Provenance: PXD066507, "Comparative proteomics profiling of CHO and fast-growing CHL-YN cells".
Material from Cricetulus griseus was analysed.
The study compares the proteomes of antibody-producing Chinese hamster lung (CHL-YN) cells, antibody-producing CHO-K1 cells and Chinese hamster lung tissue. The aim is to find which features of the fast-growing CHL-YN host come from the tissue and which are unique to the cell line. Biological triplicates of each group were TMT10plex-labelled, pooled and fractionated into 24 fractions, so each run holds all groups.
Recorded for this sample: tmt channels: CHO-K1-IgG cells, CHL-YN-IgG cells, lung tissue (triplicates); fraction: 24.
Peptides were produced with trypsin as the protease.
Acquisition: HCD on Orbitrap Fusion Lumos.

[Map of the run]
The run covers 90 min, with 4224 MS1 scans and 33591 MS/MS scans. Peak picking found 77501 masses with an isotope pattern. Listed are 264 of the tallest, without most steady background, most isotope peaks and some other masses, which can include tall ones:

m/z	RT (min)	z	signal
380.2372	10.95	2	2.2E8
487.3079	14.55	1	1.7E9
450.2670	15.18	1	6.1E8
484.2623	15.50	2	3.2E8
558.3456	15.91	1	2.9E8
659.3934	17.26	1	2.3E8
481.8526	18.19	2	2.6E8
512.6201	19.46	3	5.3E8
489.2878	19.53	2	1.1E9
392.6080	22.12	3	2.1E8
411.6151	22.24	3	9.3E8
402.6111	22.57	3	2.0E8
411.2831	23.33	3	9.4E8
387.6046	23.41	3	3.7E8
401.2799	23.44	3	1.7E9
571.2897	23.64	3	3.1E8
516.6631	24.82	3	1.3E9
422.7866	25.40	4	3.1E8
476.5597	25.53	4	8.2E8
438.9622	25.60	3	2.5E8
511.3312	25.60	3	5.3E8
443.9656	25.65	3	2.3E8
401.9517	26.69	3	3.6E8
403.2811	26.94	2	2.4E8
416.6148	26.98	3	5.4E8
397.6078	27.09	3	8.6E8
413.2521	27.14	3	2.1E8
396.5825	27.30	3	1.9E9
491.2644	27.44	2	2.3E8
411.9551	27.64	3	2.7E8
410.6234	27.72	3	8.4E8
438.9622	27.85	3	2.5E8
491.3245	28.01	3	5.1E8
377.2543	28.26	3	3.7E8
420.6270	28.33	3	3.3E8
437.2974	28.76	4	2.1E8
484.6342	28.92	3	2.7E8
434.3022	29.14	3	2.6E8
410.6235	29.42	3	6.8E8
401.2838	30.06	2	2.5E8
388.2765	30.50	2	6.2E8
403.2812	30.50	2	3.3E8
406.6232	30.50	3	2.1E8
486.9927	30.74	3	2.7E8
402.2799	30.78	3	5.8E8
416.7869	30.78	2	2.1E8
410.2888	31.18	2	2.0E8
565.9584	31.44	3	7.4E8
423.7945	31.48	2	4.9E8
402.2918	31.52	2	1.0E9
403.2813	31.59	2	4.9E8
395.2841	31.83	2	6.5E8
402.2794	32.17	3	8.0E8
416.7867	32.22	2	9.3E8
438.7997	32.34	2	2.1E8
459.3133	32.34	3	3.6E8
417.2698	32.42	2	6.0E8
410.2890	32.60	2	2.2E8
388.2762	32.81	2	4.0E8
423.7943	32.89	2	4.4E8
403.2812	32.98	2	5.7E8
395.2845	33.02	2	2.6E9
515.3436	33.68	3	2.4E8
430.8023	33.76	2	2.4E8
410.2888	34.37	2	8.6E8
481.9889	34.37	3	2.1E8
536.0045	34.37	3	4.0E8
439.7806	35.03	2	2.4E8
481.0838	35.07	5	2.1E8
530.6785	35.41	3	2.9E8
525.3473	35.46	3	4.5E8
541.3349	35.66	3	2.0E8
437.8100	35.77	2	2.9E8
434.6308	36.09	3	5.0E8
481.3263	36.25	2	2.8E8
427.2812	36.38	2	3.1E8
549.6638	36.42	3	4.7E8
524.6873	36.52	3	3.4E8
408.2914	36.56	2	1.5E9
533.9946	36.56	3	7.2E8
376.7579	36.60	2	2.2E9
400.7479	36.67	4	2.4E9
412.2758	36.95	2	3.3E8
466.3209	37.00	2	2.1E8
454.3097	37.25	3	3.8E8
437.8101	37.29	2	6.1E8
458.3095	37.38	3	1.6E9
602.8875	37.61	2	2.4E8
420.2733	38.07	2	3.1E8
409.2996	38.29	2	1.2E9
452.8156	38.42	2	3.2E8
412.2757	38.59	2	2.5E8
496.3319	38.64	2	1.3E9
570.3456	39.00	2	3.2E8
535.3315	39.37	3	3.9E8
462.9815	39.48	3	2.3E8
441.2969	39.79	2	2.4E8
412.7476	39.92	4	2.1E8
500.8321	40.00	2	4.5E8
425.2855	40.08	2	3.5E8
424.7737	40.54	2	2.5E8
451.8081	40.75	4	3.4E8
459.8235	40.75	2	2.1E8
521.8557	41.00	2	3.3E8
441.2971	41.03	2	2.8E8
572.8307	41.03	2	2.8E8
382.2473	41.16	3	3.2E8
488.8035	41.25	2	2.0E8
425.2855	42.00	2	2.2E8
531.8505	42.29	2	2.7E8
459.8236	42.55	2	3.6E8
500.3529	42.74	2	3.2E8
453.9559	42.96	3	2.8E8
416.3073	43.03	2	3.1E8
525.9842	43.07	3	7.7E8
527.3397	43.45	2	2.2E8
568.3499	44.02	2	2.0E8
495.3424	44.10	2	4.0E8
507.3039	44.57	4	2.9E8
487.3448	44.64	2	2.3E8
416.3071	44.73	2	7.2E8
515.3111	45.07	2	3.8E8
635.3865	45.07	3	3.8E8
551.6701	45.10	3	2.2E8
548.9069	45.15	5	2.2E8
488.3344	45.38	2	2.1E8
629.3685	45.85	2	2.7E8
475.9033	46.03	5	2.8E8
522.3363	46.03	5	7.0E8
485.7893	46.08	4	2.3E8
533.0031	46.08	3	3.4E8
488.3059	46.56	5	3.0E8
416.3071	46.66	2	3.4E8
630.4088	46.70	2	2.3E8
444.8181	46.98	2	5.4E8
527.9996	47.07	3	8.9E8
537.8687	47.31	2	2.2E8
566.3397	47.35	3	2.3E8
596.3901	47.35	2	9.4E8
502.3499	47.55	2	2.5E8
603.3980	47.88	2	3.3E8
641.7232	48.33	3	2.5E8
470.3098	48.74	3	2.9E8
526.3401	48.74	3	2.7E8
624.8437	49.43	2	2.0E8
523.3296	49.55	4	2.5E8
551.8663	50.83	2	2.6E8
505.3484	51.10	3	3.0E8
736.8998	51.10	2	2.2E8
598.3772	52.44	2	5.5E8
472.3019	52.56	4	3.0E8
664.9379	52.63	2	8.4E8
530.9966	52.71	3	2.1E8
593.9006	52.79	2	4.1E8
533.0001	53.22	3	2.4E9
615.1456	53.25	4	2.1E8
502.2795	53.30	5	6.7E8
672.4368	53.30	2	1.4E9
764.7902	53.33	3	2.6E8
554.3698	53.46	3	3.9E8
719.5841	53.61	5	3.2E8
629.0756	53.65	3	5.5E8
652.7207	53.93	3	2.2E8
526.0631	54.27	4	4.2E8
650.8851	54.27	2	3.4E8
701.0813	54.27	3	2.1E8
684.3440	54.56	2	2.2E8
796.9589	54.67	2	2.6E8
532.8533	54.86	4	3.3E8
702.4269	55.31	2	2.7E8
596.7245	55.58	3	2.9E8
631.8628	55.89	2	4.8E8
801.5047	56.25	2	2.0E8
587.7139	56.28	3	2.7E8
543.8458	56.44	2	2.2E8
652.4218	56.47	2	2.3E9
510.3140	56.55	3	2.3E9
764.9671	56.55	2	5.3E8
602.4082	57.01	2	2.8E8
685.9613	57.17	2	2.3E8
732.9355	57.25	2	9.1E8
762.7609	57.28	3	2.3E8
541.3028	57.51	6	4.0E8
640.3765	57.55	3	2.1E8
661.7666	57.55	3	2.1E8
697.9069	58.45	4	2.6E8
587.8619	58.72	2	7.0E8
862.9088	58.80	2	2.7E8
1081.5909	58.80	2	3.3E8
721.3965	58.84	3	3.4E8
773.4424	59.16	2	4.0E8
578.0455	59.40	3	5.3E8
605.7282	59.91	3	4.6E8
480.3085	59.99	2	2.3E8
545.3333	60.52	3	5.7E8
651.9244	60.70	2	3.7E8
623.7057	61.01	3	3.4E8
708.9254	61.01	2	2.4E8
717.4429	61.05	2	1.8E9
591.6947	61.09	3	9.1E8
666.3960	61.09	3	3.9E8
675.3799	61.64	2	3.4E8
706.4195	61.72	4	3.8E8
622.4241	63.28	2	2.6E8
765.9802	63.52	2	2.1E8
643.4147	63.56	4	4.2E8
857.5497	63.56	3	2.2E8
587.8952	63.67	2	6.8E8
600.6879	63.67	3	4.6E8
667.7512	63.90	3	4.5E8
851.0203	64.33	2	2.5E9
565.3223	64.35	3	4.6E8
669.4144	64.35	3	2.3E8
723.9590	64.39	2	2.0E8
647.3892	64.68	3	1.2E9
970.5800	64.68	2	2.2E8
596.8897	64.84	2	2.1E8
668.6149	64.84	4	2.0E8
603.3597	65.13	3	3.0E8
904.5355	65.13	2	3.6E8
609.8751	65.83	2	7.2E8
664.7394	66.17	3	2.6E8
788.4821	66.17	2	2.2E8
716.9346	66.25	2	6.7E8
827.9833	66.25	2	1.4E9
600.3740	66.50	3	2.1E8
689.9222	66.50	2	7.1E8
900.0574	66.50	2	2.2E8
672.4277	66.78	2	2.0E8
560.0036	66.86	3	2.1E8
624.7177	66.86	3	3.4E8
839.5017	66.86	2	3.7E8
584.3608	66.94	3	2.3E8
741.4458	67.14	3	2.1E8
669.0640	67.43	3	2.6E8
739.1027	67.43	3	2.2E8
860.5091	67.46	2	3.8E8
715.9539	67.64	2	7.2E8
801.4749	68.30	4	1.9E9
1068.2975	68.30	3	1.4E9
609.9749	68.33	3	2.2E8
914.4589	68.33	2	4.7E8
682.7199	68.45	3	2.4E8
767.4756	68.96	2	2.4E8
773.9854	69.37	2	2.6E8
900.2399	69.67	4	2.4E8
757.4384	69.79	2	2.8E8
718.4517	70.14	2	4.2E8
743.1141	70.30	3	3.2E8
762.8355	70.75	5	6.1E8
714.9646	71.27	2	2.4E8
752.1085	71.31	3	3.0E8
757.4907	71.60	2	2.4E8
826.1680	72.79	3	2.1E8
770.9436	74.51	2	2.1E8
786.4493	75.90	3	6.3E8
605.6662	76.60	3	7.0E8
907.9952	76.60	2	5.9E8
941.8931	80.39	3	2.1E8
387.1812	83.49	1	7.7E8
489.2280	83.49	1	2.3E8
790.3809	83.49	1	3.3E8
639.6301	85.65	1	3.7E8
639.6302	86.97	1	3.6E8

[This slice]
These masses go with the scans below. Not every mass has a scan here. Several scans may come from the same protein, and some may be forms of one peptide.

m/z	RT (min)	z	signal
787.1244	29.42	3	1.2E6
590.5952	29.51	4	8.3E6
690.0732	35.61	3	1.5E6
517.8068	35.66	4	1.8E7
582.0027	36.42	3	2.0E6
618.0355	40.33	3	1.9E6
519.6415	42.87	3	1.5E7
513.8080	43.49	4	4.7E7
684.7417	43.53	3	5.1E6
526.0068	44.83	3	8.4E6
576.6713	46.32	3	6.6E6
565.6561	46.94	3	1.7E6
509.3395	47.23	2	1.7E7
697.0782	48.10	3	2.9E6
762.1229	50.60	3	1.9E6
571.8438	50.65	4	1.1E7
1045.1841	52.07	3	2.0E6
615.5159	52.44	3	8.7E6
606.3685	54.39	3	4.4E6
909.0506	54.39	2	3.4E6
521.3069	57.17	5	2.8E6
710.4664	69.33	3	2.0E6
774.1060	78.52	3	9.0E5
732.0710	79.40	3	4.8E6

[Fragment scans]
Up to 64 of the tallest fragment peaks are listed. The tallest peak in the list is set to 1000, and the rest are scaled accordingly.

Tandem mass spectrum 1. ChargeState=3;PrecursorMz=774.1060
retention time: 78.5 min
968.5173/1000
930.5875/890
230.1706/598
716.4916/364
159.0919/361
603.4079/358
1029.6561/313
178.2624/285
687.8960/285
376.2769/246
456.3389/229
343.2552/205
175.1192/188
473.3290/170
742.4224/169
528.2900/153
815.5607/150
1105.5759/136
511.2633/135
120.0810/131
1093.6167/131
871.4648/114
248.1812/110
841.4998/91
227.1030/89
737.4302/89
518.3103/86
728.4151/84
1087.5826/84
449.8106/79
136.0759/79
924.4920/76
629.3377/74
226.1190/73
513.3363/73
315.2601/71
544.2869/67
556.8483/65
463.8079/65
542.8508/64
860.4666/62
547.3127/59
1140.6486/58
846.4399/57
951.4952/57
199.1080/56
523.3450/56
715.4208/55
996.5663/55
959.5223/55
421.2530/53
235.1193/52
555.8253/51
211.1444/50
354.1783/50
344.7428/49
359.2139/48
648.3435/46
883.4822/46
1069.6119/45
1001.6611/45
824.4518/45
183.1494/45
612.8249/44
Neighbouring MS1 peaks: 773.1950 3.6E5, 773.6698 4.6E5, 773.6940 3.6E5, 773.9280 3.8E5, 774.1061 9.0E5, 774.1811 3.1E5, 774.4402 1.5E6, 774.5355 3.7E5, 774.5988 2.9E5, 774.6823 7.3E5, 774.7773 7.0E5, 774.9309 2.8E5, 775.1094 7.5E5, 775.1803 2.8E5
Labelled peaks: y1 (175.1192), y4 (528.2900), y5 (629.3377), y6 (742.4224), y7 (871.4648), y8 (968.5173), y9 (1105.5759), b1 (343.2552), b2 (456.3389), b3 (603.4079), b4 (716.4916), b5 (815.5607), b6 (930.5875), b7 (1029.6561), y4-17 (511.2633), y8-17 (951.4952), y9-18(2+) (544.2869), a1 (315.2601), a7 (1001.6611), TP internal (199.1080), PQ internal (226.1190), PE internal (227.1030), HP internal (235.1193), PQQ internal (354.1783), immonium F (120.0810), immonium W (159.0919), tag ion (230.1706)
Rank 1: [TMT6plex]-LIFIVDVWHPELTPQQR (0.99)
Protein: Aspartyl/asparaginyl beta-hydroxylase (Asph, A0A8C2MVD9)

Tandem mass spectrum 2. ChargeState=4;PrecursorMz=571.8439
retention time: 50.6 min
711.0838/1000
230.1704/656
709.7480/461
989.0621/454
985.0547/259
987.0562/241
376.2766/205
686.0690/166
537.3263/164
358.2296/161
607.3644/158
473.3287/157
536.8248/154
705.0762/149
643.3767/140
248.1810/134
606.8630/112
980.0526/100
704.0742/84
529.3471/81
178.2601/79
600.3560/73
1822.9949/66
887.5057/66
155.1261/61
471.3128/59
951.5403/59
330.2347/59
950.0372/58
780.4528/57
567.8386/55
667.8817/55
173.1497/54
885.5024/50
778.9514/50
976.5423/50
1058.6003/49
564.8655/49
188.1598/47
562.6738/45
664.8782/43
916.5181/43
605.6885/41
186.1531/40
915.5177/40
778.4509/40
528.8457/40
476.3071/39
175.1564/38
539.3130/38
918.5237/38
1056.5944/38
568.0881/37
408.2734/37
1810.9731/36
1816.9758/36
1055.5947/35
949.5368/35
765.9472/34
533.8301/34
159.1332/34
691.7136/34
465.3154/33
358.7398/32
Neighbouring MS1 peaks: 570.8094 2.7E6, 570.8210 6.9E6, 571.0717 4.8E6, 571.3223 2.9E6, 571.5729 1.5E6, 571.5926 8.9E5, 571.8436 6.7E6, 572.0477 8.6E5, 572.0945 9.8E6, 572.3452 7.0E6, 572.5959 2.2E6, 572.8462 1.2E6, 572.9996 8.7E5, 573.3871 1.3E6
Labelled peaks: y1 (376.2766), y4(2+) (476.3071), y6(2+) (606.8630), b1 (358.2296), b2 (471.3128), b3 (600.3560), b5(2+) (536.8248), a1 (330.2347), tag ion (230.1704), b5(2+) M+1 (537.3263), y6(2+) M+1 (607.3644)
Rank 1: [TMT6plex]-QLEK[TMT6plex]DFNSMK[TMT6plex]K[TMT6plex] (0.90)
Protein: Large ribosomal subunit protein uL3 (Rpl3, A0A8C2MUL9)

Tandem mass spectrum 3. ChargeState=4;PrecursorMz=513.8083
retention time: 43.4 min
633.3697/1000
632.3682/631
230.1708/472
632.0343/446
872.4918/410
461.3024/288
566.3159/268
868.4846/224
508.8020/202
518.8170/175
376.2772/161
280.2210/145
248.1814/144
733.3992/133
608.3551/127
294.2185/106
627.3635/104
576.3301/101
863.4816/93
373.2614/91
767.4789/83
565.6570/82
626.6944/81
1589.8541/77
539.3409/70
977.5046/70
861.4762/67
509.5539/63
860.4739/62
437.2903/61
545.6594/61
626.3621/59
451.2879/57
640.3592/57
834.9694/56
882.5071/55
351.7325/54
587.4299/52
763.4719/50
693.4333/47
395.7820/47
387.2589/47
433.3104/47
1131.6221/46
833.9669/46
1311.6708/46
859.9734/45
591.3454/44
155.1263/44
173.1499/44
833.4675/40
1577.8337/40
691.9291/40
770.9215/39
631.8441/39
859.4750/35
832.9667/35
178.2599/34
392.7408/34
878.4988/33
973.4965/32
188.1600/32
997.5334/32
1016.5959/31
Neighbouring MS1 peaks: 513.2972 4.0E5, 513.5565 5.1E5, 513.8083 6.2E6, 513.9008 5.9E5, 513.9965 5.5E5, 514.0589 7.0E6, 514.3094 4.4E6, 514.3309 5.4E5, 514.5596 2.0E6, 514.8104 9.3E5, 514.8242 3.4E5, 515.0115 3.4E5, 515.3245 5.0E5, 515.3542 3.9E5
Labelled peaks: y1 (376.2772), y3(2+) (395.7820), y4(2+) (461.3024), y5(2+) (518.8170), y6(2+) (576.3301), y7(2+) (640.3592), y8(2+) (733.3992), b1 (587.4299), b1(2+) (294.2185), b2(2+) (387.2589), b3(2+) (451.2879), b4 (1016.5959), b4(2+) (508.8020), b5 (1131.6221), b5(2+) (566.3159), precursor-17(4+) (509.5539), tag ion (230.1708)
Rank 1: [TMT6plex]-K[TMT6plex]WQDDMGK[TMT6plex]K[TMT6plex] (0.99)
Protein: Large ribosomal subunit protein uL3 (Rpl3, A0A8C2MUL9)

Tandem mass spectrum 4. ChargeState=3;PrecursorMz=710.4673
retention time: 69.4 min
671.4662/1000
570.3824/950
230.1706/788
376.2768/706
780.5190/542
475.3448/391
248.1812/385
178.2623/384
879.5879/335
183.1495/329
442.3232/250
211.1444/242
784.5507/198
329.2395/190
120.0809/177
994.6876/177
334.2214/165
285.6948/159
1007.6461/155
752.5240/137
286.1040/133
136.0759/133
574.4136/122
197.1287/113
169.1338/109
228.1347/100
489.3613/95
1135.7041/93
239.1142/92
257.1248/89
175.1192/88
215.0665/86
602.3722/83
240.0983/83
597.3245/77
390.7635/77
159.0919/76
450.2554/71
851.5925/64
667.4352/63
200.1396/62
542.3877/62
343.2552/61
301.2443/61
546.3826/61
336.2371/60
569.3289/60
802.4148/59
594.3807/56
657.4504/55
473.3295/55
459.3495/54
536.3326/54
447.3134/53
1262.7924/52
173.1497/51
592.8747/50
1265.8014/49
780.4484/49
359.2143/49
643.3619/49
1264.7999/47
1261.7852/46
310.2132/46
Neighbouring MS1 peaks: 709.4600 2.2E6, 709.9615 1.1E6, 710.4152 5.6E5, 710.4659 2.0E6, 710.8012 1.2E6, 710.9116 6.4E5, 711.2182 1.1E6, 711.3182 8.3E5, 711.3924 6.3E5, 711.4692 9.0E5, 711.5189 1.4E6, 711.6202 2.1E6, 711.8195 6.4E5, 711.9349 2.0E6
Labelled peaks: y1 (376.2768), y2 (475.3448), y3 (574.4136), y4 (671.4662), y4(2+) (336.2371), y5 (784.5507), y7 (994.6876), b1 (329.2395), b2 (442.3232), b3 (570.3824), b4 (667.4352), b5 (780.5190), b6 (879.5879), b7 (1007.6461), b8 (1135.7041), a1 (301.2443), a3 (542.3877), a5 (752.5240), a6 (851.5925), PV-28 internal (169.1338), PL-28 internal (183.1495), PV internal (197.1287), VQ-28 internal (200.1396), PL internal (211.1444), VQ internal (228.1347), QQ internal (257.1248), PLV internal (310.2132), tag ion (230.1706)
Rank 1: [TMT6plex]-VIQPLVQQPILPVVK[TMT6plex] (0.99)
Protein: RNA-binding protein 26 (Rbm26, A0A9J7JAC0)

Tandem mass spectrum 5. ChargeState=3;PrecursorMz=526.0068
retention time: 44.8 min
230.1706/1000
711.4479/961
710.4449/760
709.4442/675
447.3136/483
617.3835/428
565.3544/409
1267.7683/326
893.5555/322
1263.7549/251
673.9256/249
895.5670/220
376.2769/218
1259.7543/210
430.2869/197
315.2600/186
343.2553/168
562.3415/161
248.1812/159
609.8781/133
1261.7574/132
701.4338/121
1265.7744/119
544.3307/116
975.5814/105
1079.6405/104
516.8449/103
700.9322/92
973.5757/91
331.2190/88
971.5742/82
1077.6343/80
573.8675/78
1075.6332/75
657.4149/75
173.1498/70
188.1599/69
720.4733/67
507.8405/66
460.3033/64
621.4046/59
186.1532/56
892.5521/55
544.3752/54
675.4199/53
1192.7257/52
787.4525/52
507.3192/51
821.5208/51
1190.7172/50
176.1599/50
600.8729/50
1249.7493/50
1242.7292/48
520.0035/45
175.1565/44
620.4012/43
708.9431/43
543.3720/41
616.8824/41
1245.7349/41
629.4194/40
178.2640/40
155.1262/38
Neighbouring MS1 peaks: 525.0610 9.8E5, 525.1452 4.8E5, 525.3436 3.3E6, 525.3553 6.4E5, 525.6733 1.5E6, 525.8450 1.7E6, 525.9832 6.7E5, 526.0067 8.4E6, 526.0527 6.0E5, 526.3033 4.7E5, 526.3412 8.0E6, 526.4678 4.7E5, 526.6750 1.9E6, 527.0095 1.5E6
Labelled peaks: y1 (376.2769), y2 (447.3136), y3 (562.3415), y4(2+) (460.3033), y5(2+) (516.8449), y6(2+) (573.8675), y7(2+) (617.3835), b1 (343.2553), b2 (430.2869), b3 (544.3307), b4 (657.4149), b5(2+) (507.8405), b6(2+) (565.3544), b7(2+) (600.8729), a1 (315.2600), a4 (629.4194), precursor-18(3+) (520.0035), tag ion (230.1706)
Rank 1: [TMT6plex]-ISNLK[TMT6plex]DAK[TMT6plex] (0.99)
Protein: Transcription elongation factor (Tcea1, A0A9J7FDU0)

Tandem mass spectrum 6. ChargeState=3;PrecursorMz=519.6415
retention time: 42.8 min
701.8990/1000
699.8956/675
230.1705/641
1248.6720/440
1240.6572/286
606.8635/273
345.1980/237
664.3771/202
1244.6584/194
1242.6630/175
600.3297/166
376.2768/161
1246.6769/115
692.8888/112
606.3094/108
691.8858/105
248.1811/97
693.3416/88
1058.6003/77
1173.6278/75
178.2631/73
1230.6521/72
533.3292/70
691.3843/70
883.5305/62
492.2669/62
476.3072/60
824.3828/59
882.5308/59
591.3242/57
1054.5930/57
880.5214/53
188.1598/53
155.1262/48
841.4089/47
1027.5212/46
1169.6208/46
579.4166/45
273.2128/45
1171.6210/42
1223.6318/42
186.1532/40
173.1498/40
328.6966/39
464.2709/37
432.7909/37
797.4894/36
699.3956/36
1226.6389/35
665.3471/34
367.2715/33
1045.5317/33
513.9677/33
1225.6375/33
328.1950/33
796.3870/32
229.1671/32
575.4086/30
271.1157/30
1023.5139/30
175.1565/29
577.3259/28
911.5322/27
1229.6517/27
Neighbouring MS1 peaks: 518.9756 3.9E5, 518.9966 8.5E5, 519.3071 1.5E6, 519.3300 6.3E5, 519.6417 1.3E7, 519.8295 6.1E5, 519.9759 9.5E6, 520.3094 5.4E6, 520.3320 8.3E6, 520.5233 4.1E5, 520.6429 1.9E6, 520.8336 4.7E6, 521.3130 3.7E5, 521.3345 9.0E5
Compared with scan 2, this peptide measures about 727.44 Da lighter. Shared peaks include scan 2's y1, y4(2+) and y6(2+).
Labelled peaks: y1 (376.2768), y2(2+) (367.2715), y3(2+) (432.7909), y4(2+) (476.3072), y5(2+) (533.3292), y6(2+) (606.8635), b1 (345.1980), b2 (492.2669), b3 (606.3094), b4 (693.3416), b5 (824.3828), b6(2+) (591.3242), a2 (464.2709), a4 (665.3471), a5 (796.3870), precursor-17(3+) (513.9677), tag ion (230.1705)
Rank 1: [TMT6plex]-DFNSMK[TMT6plex]K[TMT6plex] (0.99)
Protein: Large ribosomal subunit protein uL3 (Rpl3, A0A8C2MUL9)

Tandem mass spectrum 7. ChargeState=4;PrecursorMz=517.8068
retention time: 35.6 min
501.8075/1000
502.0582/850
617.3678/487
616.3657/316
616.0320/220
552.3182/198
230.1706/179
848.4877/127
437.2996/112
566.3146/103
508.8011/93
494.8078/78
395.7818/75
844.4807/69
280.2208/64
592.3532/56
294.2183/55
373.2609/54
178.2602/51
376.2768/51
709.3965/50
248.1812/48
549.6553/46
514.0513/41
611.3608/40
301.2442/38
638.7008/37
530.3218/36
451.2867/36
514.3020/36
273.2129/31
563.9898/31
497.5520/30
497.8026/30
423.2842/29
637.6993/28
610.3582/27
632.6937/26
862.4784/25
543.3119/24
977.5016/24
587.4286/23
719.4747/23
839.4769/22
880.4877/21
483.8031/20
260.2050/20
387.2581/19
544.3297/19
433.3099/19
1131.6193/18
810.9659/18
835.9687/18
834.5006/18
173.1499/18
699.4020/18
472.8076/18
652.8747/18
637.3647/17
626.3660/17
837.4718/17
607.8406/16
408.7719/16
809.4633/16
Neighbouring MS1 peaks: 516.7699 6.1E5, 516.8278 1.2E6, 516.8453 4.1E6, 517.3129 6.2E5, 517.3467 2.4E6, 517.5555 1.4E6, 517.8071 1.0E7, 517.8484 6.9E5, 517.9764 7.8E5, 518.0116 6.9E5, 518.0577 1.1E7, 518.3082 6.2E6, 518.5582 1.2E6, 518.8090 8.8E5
Compared with scan 3, this peptide measures about 15.99 Da heavier. The peaks in common include scan 3's b1(2+), b2(2+), b3(2+), b4(2+), b5, b5(2+), y1 and y3(2+).
Labelled peaks: y1 (376.2768), y3(2+) (395.7818), b1 (587.4286), b1(2+) (294.2183), b2(2+) (387.2581), b3(2+) (451.2867), b4(2+) (508.8011), b5 (1131.6193), b5(2+) (566.3146), precursor-64(4+) (501.8075), tag ion (230.1706), precursor-64(4+) M+1 (502.0582)
Rank 1: [TMT6plex]-K[TMT6plex]WQDDM[Oxidation]GK[TMT6plex]K[TMT6plex] (0.90)
Protein: Large ribosomal subunit protein uL3 (Rpl3, A0A8C2MUL9)

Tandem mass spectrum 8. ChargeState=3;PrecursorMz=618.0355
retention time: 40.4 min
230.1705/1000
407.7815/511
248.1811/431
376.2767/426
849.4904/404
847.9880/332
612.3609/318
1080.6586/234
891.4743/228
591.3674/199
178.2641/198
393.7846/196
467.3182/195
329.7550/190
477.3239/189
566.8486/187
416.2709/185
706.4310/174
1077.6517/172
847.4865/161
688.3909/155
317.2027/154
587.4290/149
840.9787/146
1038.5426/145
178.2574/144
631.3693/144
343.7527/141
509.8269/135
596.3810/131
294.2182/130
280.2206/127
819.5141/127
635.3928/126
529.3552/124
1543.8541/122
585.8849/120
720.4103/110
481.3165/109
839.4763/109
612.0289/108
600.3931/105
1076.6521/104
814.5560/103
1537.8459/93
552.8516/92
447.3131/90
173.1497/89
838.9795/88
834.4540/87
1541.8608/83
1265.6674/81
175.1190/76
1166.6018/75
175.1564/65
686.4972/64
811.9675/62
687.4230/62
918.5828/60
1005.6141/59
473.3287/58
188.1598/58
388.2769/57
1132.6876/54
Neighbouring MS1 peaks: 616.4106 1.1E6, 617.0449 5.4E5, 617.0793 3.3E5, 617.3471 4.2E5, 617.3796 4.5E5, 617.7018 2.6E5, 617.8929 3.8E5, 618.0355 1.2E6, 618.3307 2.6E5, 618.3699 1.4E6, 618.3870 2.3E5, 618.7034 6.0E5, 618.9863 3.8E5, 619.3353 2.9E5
Labelled peaks: y1 (376.2767), y2 (477.3239), y3 (591.3674), y4 (720.4103), y5 (834.4540), y6 (891.4743), y7 (1038.5426), y8 (1166.6018), y9 (1265.6674), b1 (587.4290), b1(2+) (294.2182), b2 (686.4972), b2(2+) (343.7527), b3 (814.5560), b3(2+) (407.7815), b4(2+) (481.3165), b5(2+) (509.8269), b6 (1132.6876), b6(2+) (566.8486), b7(2+) (631.3693), b8(2+) (688.3909), precursor-18(3+) (612.0289), precursor-17(3+) (612.3609), tag ion (230.1705)
Rank 1: [TMT6plex]-K[TMT6plex]VQFGNENTK[TMT6plex] (0.99)
Protein: RNA-binding protein 26 (Rbm26, A0A9J7JAC0)
Another precursor seems to contribute: [TMT6plex]-SVLASTAK[TMT6plex] (2+), giving b2 (416.2709), y2 (447.3131), b3 (529.3552), b4 (600.3931), y4 (635.3928), b5 (687.4230), y5 (706.4310), y6 (819.5141), y7 (918.5828)

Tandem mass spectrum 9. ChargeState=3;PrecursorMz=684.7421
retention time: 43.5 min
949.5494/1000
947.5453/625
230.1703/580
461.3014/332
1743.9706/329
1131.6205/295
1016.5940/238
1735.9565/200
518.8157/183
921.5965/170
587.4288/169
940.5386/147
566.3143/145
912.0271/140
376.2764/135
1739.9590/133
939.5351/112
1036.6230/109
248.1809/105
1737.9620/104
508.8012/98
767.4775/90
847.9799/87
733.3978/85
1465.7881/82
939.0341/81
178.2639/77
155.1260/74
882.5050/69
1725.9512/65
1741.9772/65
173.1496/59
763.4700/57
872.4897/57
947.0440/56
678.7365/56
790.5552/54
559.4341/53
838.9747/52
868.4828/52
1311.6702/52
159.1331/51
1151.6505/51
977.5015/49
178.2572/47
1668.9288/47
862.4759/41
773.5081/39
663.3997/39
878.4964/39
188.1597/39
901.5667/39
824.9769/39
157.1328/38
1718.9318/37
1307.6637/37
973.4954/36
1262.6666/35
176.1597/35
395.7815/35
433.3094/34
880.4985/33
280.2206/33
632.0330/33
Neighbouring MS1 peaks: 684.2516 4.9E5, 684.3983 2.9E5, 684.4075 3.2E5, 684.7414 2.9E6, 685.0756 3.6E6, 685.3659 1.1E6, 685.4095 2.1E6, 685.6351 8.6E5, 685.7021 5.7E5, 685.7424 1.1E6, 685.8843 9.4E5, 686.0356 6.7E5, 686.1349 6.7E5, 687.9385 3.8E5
The same neutral mass as scan 3, at another charge and at about the same time. Recurring here: scan 3's b4(2+), b5, b5(2+), y1, y3(2+), y4(2+), y5(2+) and y8(2+).
Labelled peaks: y1 (376.2764), y3 (790.5552), y3(2+) (395.7815), y4 (921.5965), y4(2+) (461.3014), y5 (1036.6230), y5(2+) (518.8157), y6 (1151.6505), y8 (1465.7881), y8(2+) (733.3978), b1 (587.4288), b2 (773.5081), b3 (901.5667), b4 (1016.5940), b4(2+) (508.8012), b5 (1131.6205), b5(2+) (566.3143), b6 (1262.6666), b8(2+) (838.9747), a1 (559.4341), precursor-18(3+) (678.7365), tag ion (230.1703)
Rank 1: [TMT6plex]-K[TMT6plex]WQDDMGK[TMT6plex]K[TMT6plex] (0.99)
Protein: Large ribosomal subunit protein uL3 (Rpl3, A0A8C2MUL9)

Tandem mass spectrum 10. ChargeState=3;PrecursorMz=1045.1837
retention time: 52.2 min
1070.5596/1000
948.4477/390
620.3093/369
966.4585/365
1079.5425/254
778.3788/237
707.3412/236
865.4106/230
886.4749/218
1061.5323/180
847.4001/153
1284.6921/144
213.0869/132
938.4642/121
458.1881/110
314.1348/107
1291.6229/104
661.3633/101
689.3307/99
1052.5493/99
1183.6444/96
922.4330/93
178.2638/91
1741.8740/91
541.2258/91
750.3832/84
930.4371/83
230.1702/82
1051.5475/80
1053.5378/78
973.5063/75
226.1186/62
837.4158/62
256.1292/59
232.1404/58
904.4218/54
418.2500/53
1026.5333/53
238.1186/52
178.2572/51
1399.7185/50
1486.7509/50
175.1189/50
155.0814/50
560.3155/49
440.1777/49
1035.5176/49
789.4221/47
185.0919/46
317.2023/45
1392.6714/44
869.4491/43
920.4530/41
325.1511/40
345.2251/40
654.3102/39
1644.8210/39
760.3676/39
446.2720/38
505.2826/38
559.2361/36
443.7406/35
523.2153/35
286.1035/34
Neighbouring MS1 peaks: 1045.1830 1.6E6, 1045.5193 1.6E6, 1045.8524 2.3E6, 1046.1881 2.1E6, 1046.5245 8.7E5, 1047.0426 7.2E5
Labelled peaks: y1 (175.1189), y2 (232.1404), y3 (345.2251), y4 (446.2720), y5 (560.3155), y6 (661.3633), y7 (789.4221), y8 (886.4749), y8(2+) (443.7406), y9 (973.5063), y10 (1070.5596), y11 (1183.6444), y12 (1284.6921), y13 (1399.7185), y14 (1486.7509), y16 (1644.8210), y17 (1741.8740), b1 (317.2023), b2 (418.2500), b3 (505.2826), b4 (620.3093), b5 (707.3412), b6 (778.3788), b7 (865.4106), b8 (966.4585), b9 (1079.5425), b11 (1291.6229), b12 (1392.6714), y8-17 (869.4491), y10-18 (1052.5493), y10-17 (1053.5378), b5-18 (689.3307), b6-18 (760.3676), b7-18 (847.4001), b8-18 (948.4477), b9-18 (1061.5323), a6 (750.3832), a7 (837.4158), a8 (938.4642), a9 (1051.5475), PG internal (155.0814), PS internal (185.0919), PD internal (213.0869), PQ internal (226.1186), TPG-18 internal (238.1186), TPG internal (256.1292), PDT internal (314.1348), PGTSD internal (458.1881), PGTSDT internal (559.2361), tag ion (230.1702)
Rank 1: [TMT6plex]-STSDSASTLPDTPGTSDTLPSPQTNTLGR (0.99)
Protein: Swi5-dependent recombination DNA repair protein 1 homolog (LOC100755061, A0A8C2M753)

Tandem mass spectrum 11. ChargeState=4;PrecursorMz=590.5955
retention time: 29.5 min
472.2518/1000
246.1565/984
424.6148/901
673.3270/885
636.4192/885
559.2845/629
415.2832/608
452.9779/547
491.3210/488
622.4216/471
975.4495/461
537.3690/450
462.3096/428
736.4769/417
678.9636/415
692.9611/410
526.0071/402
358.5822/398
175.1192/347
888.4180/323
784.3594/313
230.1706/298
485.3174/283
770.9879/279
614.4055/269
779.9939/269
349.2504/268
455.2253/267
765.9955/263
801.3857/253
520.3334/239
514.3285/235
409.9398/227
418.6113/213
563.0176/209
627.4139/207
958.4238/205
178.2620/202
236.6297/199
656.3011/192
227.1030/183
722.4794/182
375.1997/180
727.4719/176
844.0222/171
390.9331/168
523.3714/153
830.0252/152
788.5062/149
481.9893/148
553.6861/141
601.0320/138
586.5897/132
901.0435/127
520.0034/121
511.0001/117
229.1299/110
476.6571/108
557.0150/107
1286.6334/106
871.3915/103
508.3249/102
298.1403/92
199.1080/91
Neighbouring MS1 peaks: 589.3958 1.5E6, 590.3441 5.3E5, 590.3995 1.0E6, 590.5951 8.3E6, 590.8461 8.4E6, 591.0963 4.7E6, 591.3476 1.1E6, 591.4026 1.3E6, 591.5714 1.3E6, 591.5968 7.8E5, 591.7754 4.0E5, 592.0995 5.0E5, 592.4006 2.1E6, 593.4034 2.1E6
Labelled peaks: y1 (175.1192), y2 (246.1565), y3 (375.1997), y4 (472.2518), y4(2+) (236.6297), y5 (559.2845), y6 (673.3270), y7 (801.3857), y8 (888.4180), y9 (975.4495), y12 (1286.6334), b3(2+) (537.3690), b3(3+) (358.5822), b4(3+) (390.9331), b5(2+) (636.4192), b5(3+) (424.6148), b6(2+) (692.9611), b6(3+) (462.3096), b7(2+) (736.4769), b7(3+) (491.3210), b8(2+) (779.9939), b8(3+) (520.3334), b9(2+) (844.0222), b9(3+) (563.0176), b10(2+) (901.0435), b10(3+) (601.0320), y2-17 (229.1299), y4-17 (455.2253), y6-17 (656.3011), y7-17 (784.3594), y8-17 (871.3915), y9-17 (958.4238), b5-18(2+) (627.4139), b7-18(2+) (727.4719), b8-18(2+) (770.9879), PT internal (199.1080), EP internal (227.1030), PEA internal (298.1403), tag ion (230.1706)
Rank 1: [TMT6plex]-K[TMT6plex]K[TMT6plex]EPTISSQNSPEAR (0.99)
Protein: Transcription elongation factor (Tcea1, A0A9J7FDU0)

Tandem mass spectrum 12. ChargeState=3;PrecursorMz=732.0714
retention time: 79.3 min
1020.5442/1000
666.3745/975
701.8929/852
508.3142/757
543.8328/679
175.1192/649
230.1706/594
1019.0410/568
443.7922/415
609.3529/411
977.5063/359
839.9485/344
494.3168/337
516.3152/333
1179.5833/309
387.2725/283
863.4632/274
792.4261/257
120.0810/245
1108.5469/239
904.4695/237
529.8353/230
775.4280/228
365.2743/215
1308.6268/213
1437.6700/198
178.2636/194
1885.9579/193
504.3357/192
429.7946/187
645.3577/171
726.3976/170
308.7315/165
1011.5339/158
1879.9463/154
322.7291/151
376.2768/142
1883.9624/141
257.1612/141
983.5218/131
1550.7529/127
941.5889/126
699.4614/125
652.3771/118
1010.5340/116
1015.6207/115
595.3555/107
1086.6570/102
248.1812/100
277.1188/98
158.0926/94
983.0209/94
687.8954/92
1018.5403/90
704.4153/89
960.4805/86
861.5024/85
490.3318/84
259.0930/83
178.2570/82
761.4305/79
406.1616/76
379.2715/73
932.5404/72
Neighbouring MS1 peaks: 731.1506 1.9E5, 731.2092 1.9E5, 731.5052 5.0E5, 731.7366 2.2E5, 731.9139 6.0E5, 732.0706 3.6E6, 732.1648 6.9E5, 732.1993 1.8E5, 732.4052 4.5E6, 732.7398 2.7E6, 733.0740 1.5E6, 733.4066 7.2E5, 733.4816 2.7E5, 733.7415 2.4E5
Labelled peaks: y1 (175.1192), y3 (387.2725), y4 (516.3152), y5 (645.3577), y6 (792.4261), y7 (863.4632), y8 (977.5063), y9 (1108.5469), y10 (1179.5833), y11 (1308.6268), y12 (1437.6700), y13 (1550.7529), b2(2+) (322.7291), b3(2+) (379.2715), b4(2+) (443.7922), b5 (1015.6207), b5(2+) (508.3142), b6 (1086.6570), b6(2+) (543.8328), b7(2+) (609.3529), b8(2+) (666.3745), b9(2+) (701.8929), b10(2+) (775.4280), b11(2+) (839.9485), b12(2+) (904.4695), y1-17 (158.0926), y2-17 (257.1612), y8-17 (960.4805), precursor-17(3+) (726.3976), EE internal (259.0930), FE internal (277.1188), FEE internal (406.1616), immonium F (120.0810), tag ion (230.1706)
Rank 1: [TMT6plex]-GK[TMT6plex]IEEAMNAFEELVR (0.99)
Protein: Aspartyl/asparaginyl beta-hydroxylase (Asph, A0A8C2MVD9)

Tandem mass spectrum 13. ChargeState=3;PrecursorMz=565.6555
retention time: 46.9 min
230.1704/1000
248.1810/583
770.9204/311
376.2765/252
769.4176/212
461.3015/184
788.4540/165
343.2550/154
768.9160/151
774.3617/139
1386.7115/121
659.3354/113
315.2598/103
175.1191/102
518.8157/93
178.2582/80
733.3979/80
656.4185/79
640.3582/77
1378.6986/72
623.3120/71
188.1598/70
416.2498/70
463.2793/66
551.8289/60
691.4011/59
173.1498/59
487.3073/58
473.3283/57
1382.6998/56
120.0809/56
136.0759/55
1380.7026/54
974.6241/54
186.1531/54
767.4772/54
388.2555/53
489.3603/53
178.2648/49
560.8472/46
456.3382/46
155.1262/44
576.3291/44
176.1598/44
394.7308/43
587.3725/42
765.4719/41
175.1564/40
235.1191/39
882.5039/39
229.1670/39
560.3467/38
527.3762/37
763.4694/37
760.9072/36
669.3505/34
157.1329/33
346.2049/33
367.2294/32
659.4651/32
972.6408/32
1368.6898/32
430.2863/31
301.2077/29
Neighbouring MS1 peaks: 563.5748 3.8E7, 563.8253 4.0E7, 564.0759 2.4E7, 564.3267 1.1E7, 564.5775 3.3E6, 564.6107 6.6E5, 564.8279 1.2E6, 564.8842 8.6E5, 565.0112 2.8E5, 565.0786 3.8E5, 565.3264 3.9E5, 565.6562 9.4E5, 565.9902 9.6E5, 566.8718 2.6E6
Relative to scan 3, this peptide measures about 357.26 Da lighter. The peaks in common include scan 3's y1, y4(2+), y5(2+), y6(2+) and y7(2+). Moved by the same mass: that scan's b4 to 659.3354 (b3 here), b5 to 774.3617 (b4 here).
Labelled peaks: y1 (376.2765), y4(2+) (461.3015), y5(2+) (518.8157), y6(2+) (576.3291), y7(2+) (640.3582), b1 (416.2498), b3 (659.3354), b4 (774.3617), a1 (388.2555), tag ion (230.1704)
Rank 1: [TMT6plex]-WQDDMGK[TMT6plex]K[TMT6plex] (0.99)
Protein: Large ribosomal subunit protein uL3 (Rpl3, A0A8C2MUL9)

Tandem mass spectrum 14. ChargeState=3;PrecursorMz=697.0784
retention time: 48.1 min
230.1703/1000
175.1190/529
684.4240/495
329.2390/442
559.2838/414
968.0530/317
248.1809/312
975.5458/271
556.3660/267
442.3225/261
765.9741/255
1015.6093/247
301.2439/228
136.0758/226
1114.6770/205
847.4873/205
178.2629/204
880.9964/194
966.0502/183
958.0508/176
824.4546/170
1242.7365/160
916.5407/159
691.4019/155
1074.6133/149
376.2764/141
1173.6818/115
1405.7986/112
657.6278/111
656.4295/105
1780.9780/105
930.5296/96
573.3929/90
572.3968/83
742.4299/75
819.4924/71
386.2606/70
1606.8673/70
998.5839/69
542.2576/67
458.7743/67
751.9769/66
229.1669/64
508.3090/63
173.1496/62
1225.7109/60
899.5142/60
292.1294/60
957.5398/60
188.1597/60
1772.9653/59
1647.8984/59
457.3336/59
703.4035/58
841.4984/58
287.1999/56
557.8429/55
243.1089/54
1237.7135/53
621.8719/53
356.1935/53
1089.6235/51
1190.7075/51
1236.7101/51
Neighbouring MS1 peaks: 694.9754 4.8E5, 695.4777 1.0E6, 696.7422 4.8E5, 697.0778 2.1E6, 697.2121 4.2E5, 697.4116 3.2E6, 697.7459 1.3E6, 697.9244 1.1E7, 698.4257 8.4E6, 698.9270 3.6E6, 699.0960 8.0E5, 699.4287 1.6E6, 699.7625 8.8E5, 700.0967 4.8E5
Labelled peaks: y1 (175.1190), y5 (559.2838), y6 (916.5407), y6(2+) (458.7743), y7 (1015.6093), y7(2+) (508.3090), y8 (1114.6770), y8(2+) (557.8429), y9 (1242.7365), y9(2+) (621.8719), y10 (1405.7986), y10(2+) (703.4035), y12 (1647.8984), y12(2+) (824.4546), y13(2+) (880.9964), b1 (329.2390), b2 (442.3225), b3 (556.3660), b4 (684.4240), b5 (847.4873), b6 (975.5458), b7 (1074.6133), b8 (1173.6818), b9(2+) (765.9741), b13(2+) (958.0508), y5-17 (542.2576), y6-17 (899.5142), y7-17 (998.5839), y9-17 (1225.7109), b6-18 (957.5398), a1 (301.2439), a4 (656.4295), a5 (819.4924), precursor-17(3+) (691.4019), NQ internal (243.1089), QY internal (292.1294), INQ internal (356.1935), VK[TMT6plex] internal (457.3336), immonium Y (136.0758), tag ion (230.1703)
Rank 1: [TMT6plex]-VINQYQVVK[TMT6plex]PTADR (0.99)
Protein: Kelch-like protein 36 (H671_3g8749, A0A061IES5)

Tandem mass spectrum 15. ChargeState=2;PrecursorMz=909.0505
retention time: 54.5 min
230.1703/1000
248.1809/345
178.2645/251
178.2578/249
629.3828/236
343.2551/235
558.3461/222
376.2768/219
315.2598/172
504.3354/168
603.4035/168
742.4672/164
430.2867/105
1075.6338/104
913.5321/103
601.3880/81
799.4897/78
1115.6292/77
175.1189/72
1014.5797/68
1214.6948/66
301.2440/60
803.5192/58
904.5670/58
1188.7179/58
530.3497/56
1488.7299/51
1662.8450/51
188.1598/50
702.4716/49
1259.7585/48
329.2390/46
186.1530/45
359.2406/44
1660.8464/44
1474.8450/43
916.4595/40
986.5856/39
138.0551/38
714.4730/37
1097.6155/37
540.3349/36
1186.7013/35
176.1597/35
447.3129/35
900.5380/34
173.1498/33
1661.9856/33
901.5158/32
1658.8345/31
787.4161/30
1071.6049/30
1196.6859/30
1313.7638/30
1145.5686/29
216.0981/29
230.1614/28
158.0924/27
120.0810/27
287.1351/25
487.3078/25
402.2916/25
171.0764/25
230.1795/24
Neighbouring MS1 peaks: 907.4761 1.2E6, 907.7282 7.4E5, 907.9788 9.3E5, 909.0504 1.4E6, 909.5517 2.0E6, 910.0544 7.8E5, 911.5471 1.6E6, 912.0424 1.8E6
Labelled peaks: y1 (376.2768), y2 (504.3354), y3 (603.4035), y4 (702.4716), y5 (803.5192), y6 (904.5670), y8 (1075.6338), y9 (1188.7179), y10 (1259.7585), y12 (1474.8450), b1 (343.2551), b2 (430.2867), b3 (558.3461), b4 (629.3828), b5 (742.4672), b6 (799.4897), b7 (913.5321), b8 (1014.5797), b9 (1115.6292), b10 (1214.6948), b11 (1313.7638), y2-17 (487.3078), b3-18 (540.3349), b9-18 (1097.6155), b10-18 (1196.6859), a1 (315.2598), a2 (402.2916), a3 (530.3497), a4 (601.3880), a5 (714.4730), a8 (986.5856), a10 (1186.7013), precursor-17(2+) (900.5380), SQ internal (216.0981), SQA internal (287.1351), tag ion (230.1703)
Rank 1: [TMT6plex]-LSQALGNTTVVQK[TMT6plex] (0.99)
Protein: ATP-dependent (S)-NAD(P)H-hydrate dehydratase (Naxd, A0A8C2M7B4)

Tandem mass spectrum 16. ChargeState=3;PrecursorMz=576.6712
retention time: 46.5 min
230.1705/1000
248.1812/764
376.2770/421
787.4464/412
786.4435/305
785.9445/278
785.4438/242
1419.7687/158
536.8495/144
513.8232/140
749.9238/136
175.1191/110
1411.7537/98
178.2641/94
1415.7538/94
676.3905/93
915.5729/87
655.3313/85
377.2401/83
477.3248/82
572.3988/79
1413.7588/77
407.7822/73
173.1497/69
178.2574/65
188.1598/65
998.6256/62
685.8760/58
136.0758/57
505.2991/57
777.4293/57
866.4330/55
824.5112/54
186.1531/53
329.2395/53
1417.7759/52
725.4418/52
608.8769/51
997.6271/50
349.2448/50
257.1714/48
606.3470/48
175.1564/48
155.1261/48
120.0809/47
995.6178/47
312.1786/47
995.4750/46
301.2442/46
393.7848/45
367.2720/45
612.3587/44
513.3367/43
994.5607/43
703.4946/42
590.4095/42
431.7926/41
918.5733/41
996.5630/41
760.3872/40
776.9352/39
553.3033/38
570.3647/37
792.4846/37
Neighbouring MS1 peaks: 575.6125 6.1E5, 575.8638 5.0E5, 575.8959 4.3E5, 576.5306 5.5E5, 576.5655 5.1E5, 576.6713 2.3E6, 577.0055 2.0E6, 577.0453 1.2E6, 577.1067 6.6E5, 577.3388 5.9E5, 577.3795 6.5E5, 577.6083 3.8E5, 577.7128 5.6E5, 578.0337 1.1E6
Labelled peaks: y1 (376.2770), y2(2+) (367.2720), y3(2+) (431.7926), y6(2+) (612.3587), y7(2+) (676.3905), b1 (377.2401), b2 (505.2991), b3 (606.3470), b5 (866.4330), b6 (995.4750), a1 (349.2448), immonium F (120.0809), tag ion (230.1705)
Rank 1: [TMT6plex]-FQTMEEK[TMT6plex]K[TMT6plex] (0.90)
Protein: Large ribosomal subunit protein uL3 (Rpl3, A0A8C2MUL9)

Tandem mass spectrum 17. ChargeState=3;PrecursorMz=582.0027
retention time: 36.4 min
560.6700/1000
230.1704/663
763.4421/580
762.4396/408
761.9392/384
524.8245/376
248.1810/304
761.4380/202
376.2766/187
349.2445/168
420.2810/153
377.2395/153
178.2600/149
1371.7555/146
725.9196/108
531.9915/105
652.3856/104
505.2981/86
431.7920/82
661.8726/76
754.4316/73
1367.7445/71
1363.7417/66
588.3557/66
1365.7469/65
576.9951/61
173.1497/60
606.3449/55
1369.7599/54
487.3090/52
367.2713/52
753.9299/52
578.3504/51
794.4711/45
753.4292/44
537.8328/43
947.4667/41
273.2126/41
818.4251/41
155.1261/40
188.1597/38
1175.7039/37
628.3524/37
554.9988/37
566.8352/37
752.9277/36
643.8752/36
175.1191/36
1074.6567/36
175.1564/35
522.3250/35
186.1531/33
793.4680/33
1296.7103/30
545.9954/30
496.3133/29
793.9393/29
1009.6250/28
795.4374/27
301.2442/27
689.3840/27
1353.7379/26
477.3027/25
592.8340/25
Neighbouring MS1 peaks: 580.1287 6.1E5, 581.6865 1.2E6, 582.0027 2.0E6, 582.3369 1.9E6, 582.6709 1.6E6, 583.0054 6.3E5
Relative to scan 16, the neutral mass is about 15.99 Da heavier. Recurring here: that scan's b1, b2, b3, y1, y2(2+) and y3(2+).
Labelled peaks: y1 (376.2766), y2(2+) (367.2713), y3(2+) (431.7920), y4(2+) (496.3133), b1 (377.2395), b2 (505.2981), b3 (606.3449), y4-18(2+) (487.3090), y5-64 (1074.6567), y6-64 (1175.7039), b4-64 (689.3840), b5-64 (818.4251), b6-64 (947.4667), a1 (349.2445), a2 (477.3027), a3 (578.3504), precursor-64(3+) (560.6700), tag ion (230.1704)
Rank 1: [TMT6plex]-FQTM[Oxidation]EEK[TMT6plex]K[TMT6plex] (0.90)
Protein: Large ribosomal subunit protein uL3 (Rpl3, A0A8C2MUL9)

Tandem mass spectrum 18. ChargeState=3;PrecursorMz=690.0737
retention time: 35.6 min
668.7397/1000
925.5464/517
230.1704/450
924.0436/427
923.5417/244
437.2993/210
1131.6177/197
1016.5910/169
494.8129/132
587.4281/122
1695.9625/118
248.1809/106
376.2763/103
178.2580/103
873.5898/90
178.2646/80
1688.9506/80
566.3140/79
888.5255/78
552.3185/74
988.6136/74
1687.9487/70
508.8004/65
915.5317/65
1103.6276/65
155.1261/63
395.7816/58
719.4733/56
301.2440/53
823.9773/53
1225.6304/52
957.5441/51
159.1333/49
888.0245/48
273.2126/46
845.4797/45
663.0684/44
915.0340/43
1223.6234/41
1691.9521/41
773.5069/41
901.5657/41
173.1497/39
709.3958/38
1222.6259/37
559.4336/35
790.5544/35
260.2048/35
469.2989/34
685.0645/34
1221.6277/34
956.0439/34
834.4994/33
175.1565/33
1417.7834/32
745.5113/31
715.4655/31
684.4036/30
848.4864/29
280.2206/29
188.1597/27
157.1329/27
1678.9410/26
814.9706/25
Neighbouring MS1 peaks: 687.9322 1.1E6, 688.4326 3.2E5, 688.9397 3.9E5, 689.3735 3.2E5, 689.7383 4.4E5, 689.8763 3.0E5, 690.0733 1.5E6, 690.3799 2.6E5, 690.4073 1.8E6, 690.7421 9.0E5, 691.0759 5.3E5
The same neutral mass as scan 7, at another charge and at about the same time. Shared peaks include that scan's b1, b4(2+), b5, b5(2+), y1 and y3(2+).
Labelled peaks: y1 (376.2763), y3 (790.5544), y3(2+) (395.7816), y4(2+) (469.2989), b1 (587.4281), b2 (773.5069), b3 (901.5657), b4 (1016.5910), b4(2+) (508.8004), b5 (1131.6177), b5(2+) (566.3140), y4-64 (873.5898), y4-64(2+) (437.2993), y5-64 (988.6136), y8-64 (1417.7834), a1 (559.4336), a2 (745.5113), a5 (1103.6276), precursor-64(3+) (668.7397), precursor-17(3+) (684.4036), tag ion (230.1704)
Rank 1: [TMT6plex]-K[TMT6plex]WQDDM[Oxidation]GK[TMT6plex]K[TMT6plex] (0.99)
Protein: Large ribosomal subunit protein uL3 (Rpl3, A0A8C2MUL9)

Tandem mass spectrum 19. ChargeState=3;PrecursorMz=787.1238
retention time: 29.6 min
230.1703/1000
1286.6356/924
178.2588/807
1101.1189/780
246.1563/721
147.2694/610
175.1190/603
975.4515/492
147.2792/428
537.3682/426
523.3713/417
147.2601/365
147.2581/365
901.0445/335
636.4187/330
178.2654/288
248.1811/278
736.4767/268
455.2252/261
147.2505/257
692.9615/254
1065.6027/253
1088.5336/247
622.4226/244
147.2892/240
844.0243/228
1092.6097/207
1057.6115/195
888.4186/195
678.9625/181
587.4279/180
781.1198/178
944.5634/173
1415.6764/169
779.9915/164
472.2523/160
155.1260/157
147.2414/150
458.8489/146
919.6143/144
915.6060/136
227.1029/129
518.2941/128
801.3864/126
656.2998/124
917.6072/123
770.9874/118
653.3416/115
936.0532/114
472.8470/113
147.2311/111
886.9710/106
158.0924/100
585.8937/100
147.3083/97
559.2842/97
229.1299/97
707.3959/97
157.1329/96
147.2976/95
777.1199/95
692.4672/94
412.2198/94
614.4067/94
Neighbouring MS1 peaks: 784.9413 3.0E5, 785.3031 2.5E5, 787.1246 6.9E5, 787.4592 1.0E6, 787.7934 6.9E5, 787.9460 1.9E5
Same neutral mass as scan 11, in a different charge state and at about the same time. The peaks in common include that scan's y1, y2, y4, y5, y7, y8, y9 and y12.
Labelled peaks: y1 (175.1190), y2 (246.1563), y4 (472.2523), y5 (559.2842), y7 (801.3864), y8 (888.4186), y9 (975.4515), y10 (1088.5336), y12 (1286.6356), y13 (1415.6764), y14(2+) (886.9710), b1 (587.4279), b2(2+) (472.8470), b3(2+) (537.3682), b4(2+) (585.8937), b5(2+) (636.4187), b6(2+) (692.9615), b7(2+) (736.4767), b8(2+) (779.9915), b9(2+) (844.0243), b10(2+) (901.0445), b11(2+) (944.5634), b13(2+) (1057.6115), y1-17 (158.0924), y2-17 (229.1299), y4-17 (455.2252), y6-17 (656.2998), b8-18(2+) (770.9874), b11-17(2+) (936.0532), precursor-18(3+) (781.1198), EP internal (227.1029), tag ion (230.1703)
Rank 1: [TMT6plex]-K[TMT6plex]K[TMT6plex]EPTISSQNSPEAR (0.99)
Protein: Transcription elongation factor (Tcea1, A0A9J7FDU0)

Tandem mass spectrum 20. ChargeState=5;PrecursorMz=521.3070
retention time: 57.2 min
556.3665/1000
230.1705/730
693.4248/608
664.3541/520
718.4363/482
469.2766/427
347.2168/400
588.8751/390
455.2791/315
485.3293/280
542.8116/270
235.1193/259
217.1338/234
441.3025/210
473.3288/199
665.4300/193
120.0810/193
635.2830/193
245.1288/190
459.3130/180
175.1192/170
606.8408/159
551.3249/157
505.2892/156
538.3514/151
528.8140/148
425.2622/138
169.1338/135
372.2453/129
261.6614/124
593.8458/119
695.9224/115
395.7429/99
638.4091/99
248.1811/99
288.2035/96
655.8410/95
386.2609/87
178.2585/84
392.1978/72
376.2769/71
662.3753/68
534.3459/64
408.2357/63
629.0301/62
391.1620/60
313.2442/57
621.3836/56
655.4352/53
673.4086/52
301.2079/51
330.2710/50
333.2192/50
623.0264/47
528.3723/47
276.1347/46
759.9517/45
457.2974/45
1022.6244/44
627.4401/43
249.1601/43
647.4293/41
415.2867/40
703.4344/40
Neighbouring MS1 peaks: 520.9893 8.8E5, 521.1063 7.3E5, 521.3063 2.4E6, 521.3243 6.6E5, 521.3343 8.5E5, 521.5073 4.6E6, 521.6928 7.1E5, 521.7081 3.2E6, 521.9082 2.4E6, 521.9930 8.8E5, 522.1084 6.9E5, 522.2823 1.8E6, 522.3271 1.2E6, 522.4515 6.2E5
Labelled peaks: y1 (175.1192), y2 (288.2035), y3 (425.2622), y4(2+) (261.6614), y5 (621.3836), y6 (718.4363), y7(2+) (538.3514), y8(2+) (588.8751), y9(2+) (638.4091), y10(2+) (695.9224), y11(2+) (759.9517), b1 (301.2079), b2 (372.2453), b3 (485.3293), b4 (556.3665), b5 (693.4248), b5(2+) (347.2168), b6(2+) (395.7429), b7(2+) (469.2766), b8(2+) (542.8116), b9(2+) (606.8408), b10(2+) (664.3541), b13(3+) (629.0301), y3-17 (408.2357), y4-17 (505.2892), b10-17(2+) (655.8410), a4 (528.3723), a5 (665.4300), PF-28 internal (217.1338), HP internal (235.1193), PF internal (245.1288), FQ internal (276.1347), FQD internal (391.1620), PFF internal (392.1978), TK[TMT6plex]-18 internal (441.3025), TK[TMT6plex] internal (459.3130), PFFQD internal (635.2830), VTK[TMT6plex]P internal (655.4352), DVTK[TMT6plex] internal (673.4086), immonium F (120.0810), tag ion (230.1705)
Rank 1: [TMT6plex]-AALAHPFFQDVTK[TMT6plex]PVPHLR (0.99)
Protein: Cyclin-dependent kinase 2 (CDK2, O55076)

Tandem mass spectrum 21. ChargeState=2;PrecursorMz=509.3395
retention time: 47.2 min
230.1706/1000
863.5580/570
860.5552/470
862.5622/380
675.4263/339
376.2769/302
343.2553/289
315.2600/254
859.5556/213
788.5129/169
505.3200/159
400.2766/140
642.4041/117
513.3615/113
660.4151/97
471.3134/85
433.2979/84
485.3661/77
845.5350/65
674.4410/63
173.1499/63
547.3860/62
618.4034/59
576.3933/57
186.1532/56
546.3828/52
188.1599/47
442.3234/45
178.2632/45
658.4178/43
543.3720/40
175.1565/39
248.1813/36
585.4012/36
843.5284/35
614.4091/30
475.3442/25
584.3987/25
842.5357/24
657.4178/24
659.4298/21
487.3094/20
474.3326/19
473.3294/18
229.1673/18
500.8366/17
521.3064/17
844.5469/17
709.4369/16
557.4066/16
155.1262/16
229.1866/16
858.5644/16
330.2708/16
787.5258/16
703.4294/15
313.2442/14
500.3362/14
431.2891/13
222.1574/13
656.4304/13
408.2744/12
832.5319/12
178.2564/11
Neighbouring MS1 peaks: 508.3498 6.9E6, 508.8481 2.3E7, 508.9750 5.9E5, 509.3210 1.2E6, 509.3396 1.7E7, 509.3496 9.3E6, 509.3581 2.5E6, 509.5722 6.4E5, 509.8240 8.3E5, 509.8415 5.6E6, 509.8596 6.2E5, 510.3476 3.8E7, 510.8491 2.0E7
Labelled peaks: no ion series assigned
Rank 1: no reliable match

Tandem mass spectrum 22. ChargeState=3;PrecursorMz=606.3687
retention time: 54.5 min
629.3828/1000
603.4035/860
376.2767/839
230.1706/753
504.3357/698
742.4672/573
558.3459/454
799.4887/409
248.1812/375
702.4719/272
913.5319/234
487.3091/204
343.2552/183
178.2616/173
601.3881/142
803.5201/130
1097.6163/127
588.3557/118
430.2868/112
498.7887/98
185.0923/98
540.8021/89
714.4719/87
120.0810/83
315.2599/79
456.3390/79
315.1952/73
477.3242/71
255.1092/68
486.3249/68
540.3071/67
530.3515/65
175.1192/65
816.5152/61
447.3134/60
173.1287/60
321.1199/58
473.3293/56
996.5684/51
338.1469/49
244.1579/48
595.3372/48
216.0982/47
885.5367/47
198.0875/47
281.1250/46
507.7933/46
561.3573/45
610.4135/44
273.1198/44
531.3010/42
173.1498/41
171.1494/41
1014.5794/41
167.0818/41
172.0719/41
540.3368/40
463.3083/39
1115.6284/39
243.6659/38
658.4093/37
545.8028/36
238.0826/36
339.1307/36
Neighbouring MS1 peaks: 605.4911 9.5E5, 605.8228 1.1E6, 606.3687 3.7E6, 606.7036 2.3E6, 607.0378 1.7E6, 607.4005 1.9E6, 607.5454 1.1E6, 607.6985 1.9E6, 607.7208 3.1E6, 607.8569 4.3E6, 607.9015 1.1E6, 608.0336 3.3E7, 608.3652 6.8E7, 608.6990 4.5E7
The same neutral mass as scan 15, in a different charge state and at about the same time. The peaks in common include that scan's b7, b8, b9, y1, y2, y3, y4 and y5.
Labelled peaks: y1 (376.2767), y2 (504.3357), y3 (603.4035), y4 (702.4719), y5 (803.5201), b1 (343.2552), b2 (430.2868), b3 (558.3459), b4 (629.3828), b5 (742.4672), b6 (799.4887), b7 (913.5319), b8 (1014.5794), b9 (1115.6284), y2-18 (486.3249), y2-17 (487.3091), y2-17(2+) (244.1579), b3-18 (540.3368), b8-18 (996.5684), b9-18 (1097.6163), a1 (315.2599), a3 (530.3515), a4 (601.3881), a5 (714.4719), a7 (885.5367), GN internal (172.0719), SQ-18 internal (198.0875), SQ internal (216.0982), GNT-18 internal (255.1092), GNT internal (273.1198), tag ion (230.1706)
Rank 1: [TMT6plex]-LSQALGNTTVVQK[TMT6plex] (0.99)
Protein: ATP-dependent (S)-NAD(P)H-hydrate dehydratase (Naxd, A0A8C2M7B4)

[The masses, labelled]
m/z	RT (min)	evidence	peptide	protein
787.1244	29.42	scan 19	[TMT6plex]-K[TMT6plex]K[TMT6plex]EPTISSQNSPEAR	Tcea1
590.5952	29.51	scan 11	[TMT6plex]-K[TMT6plex]K[TMT6plex]EPTISSQNSPEAR	Tcea1
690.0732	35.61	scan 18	[TMT6plex]-K[TMT6plex]WQDDM[Oxidation]GK[TMT6plex]K[TMT6plex]	Rpl3
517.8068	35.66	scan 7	[TMT6plex]-K[TMT6plex]WQDDM[Oxidation]GK[TMT6plex]K[TMT6plex]	Rpl3
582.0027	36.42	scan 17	[TMT6plex]-FQTM[Oxidation]EEK[TMT6plex]K[TMT6plex]	Rpl3
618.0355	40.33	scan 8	[TMT6plex]-K[TMT6plex]VQFGNENTK[TMT6plex]	Rbm26
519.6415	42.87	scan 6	[TMT6plex]-DFNSMK[TMT6plex]K[TMT6plex]	Rpl3
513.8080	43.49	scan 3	[TMT6plex]-K[TMT6plex]WQDDMGK[TMT6plex]K[TMT6plex]	Rpl3
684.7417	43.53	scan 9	[TMT6plex]-K[TMT6plex]WQDDMGK[TMT6plex]K[TMT6plex]	Rpl3
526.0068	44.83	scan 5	[TMT6plex]-ISNLK[TMT6plex]DAK[TMT6plex]	Tcea1
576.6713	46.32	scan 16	[TMT6plex]-FQTMEEK[TMT6plex]K[TMT6plex]	Rpl3
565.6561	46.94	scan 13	[TMT6plex]-WQDDMGK[TMT6plex]K[TMT6plex]	Rpl3
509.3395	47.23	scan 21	unknown	-
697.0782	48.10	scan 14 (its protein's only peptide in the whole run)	[TMT6plex]-VINQYQVVK[TMT6plex]PTADR	Kelch-like protein 36 (A0A061IES5) (rests on one peptide)
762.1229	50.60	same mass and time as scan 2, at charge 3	[TMT6plex]-QLEK[TMT6plex]DFNSMK[TMT6plex]K[TMT6plex]	Rpl3
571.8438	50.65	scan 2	[TMT6plex]-QLEK[TMT6plex]DFNSMK[TMT6plex]K[TMT6plex]	Rpl3
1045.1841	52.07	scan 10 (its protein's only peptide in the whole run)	[TMT6plex]-STSDSASTLPDTPGTSDTLPSPQTNTLGR	Swi5-dependent recombination DNA repair protein 1 homolog (A0A8C2M753) (rests on one peptide)
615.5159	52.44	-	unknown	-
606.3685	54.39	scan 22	[TMT6plex]-LSQALGNTTVVQK[TMT6plex]	Naxd
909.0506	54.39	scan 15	[TMT6plex]-LSQALGNTTVVQK[TMT6plex]	Naxd
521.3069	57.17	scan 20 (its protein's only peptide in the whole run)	[TMT6plex]-AALAHPFFQDVTK[TMT6plex]PVPHLR	CDK2 (rests on one peptide)
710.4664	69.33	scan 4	[TMT6plex]-VIQPLVQQPILPVVK[TMT6plex]	Rbm26
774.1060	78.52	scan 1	[TMT6plex]-LIFIVDVWHPELTPQQR	Asph
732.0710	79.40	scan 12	[TMT6plex]-GK[TMT6plex]IEEAMNAFEELVR	Asph

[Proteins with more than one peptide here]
- Scans 1 and 12: 2 peptides of Aspartyl/asparaginyl beta-hydroxylase (Asph, A0A8C2MVD9). These scans cover residues 340-354 and 721-737 of its 743 residues.
- Scans 2, 3, 6, 7, 9, 13, 16, 17 and 18: 5 peptides of Large ribosomal subunit protein uL3 (Rpl3, A0A8C2MUL9). These scans cover residues 137-156 and 380-387 of its 404 residues.
- Scans 4 and 8: 2 peptides of RNA-binding protein 26 (Rbm26, A0A9J7JAC0). These scans cover residues 534-543 and 629-643 of its 1017 residues.
- Scans 5, 11 and 19: 2 peptides of Transcription elongation factor (Tcea1, A0A9J7FDU0). These scans cover residues 90-104 and 195-202 of its 301 residues.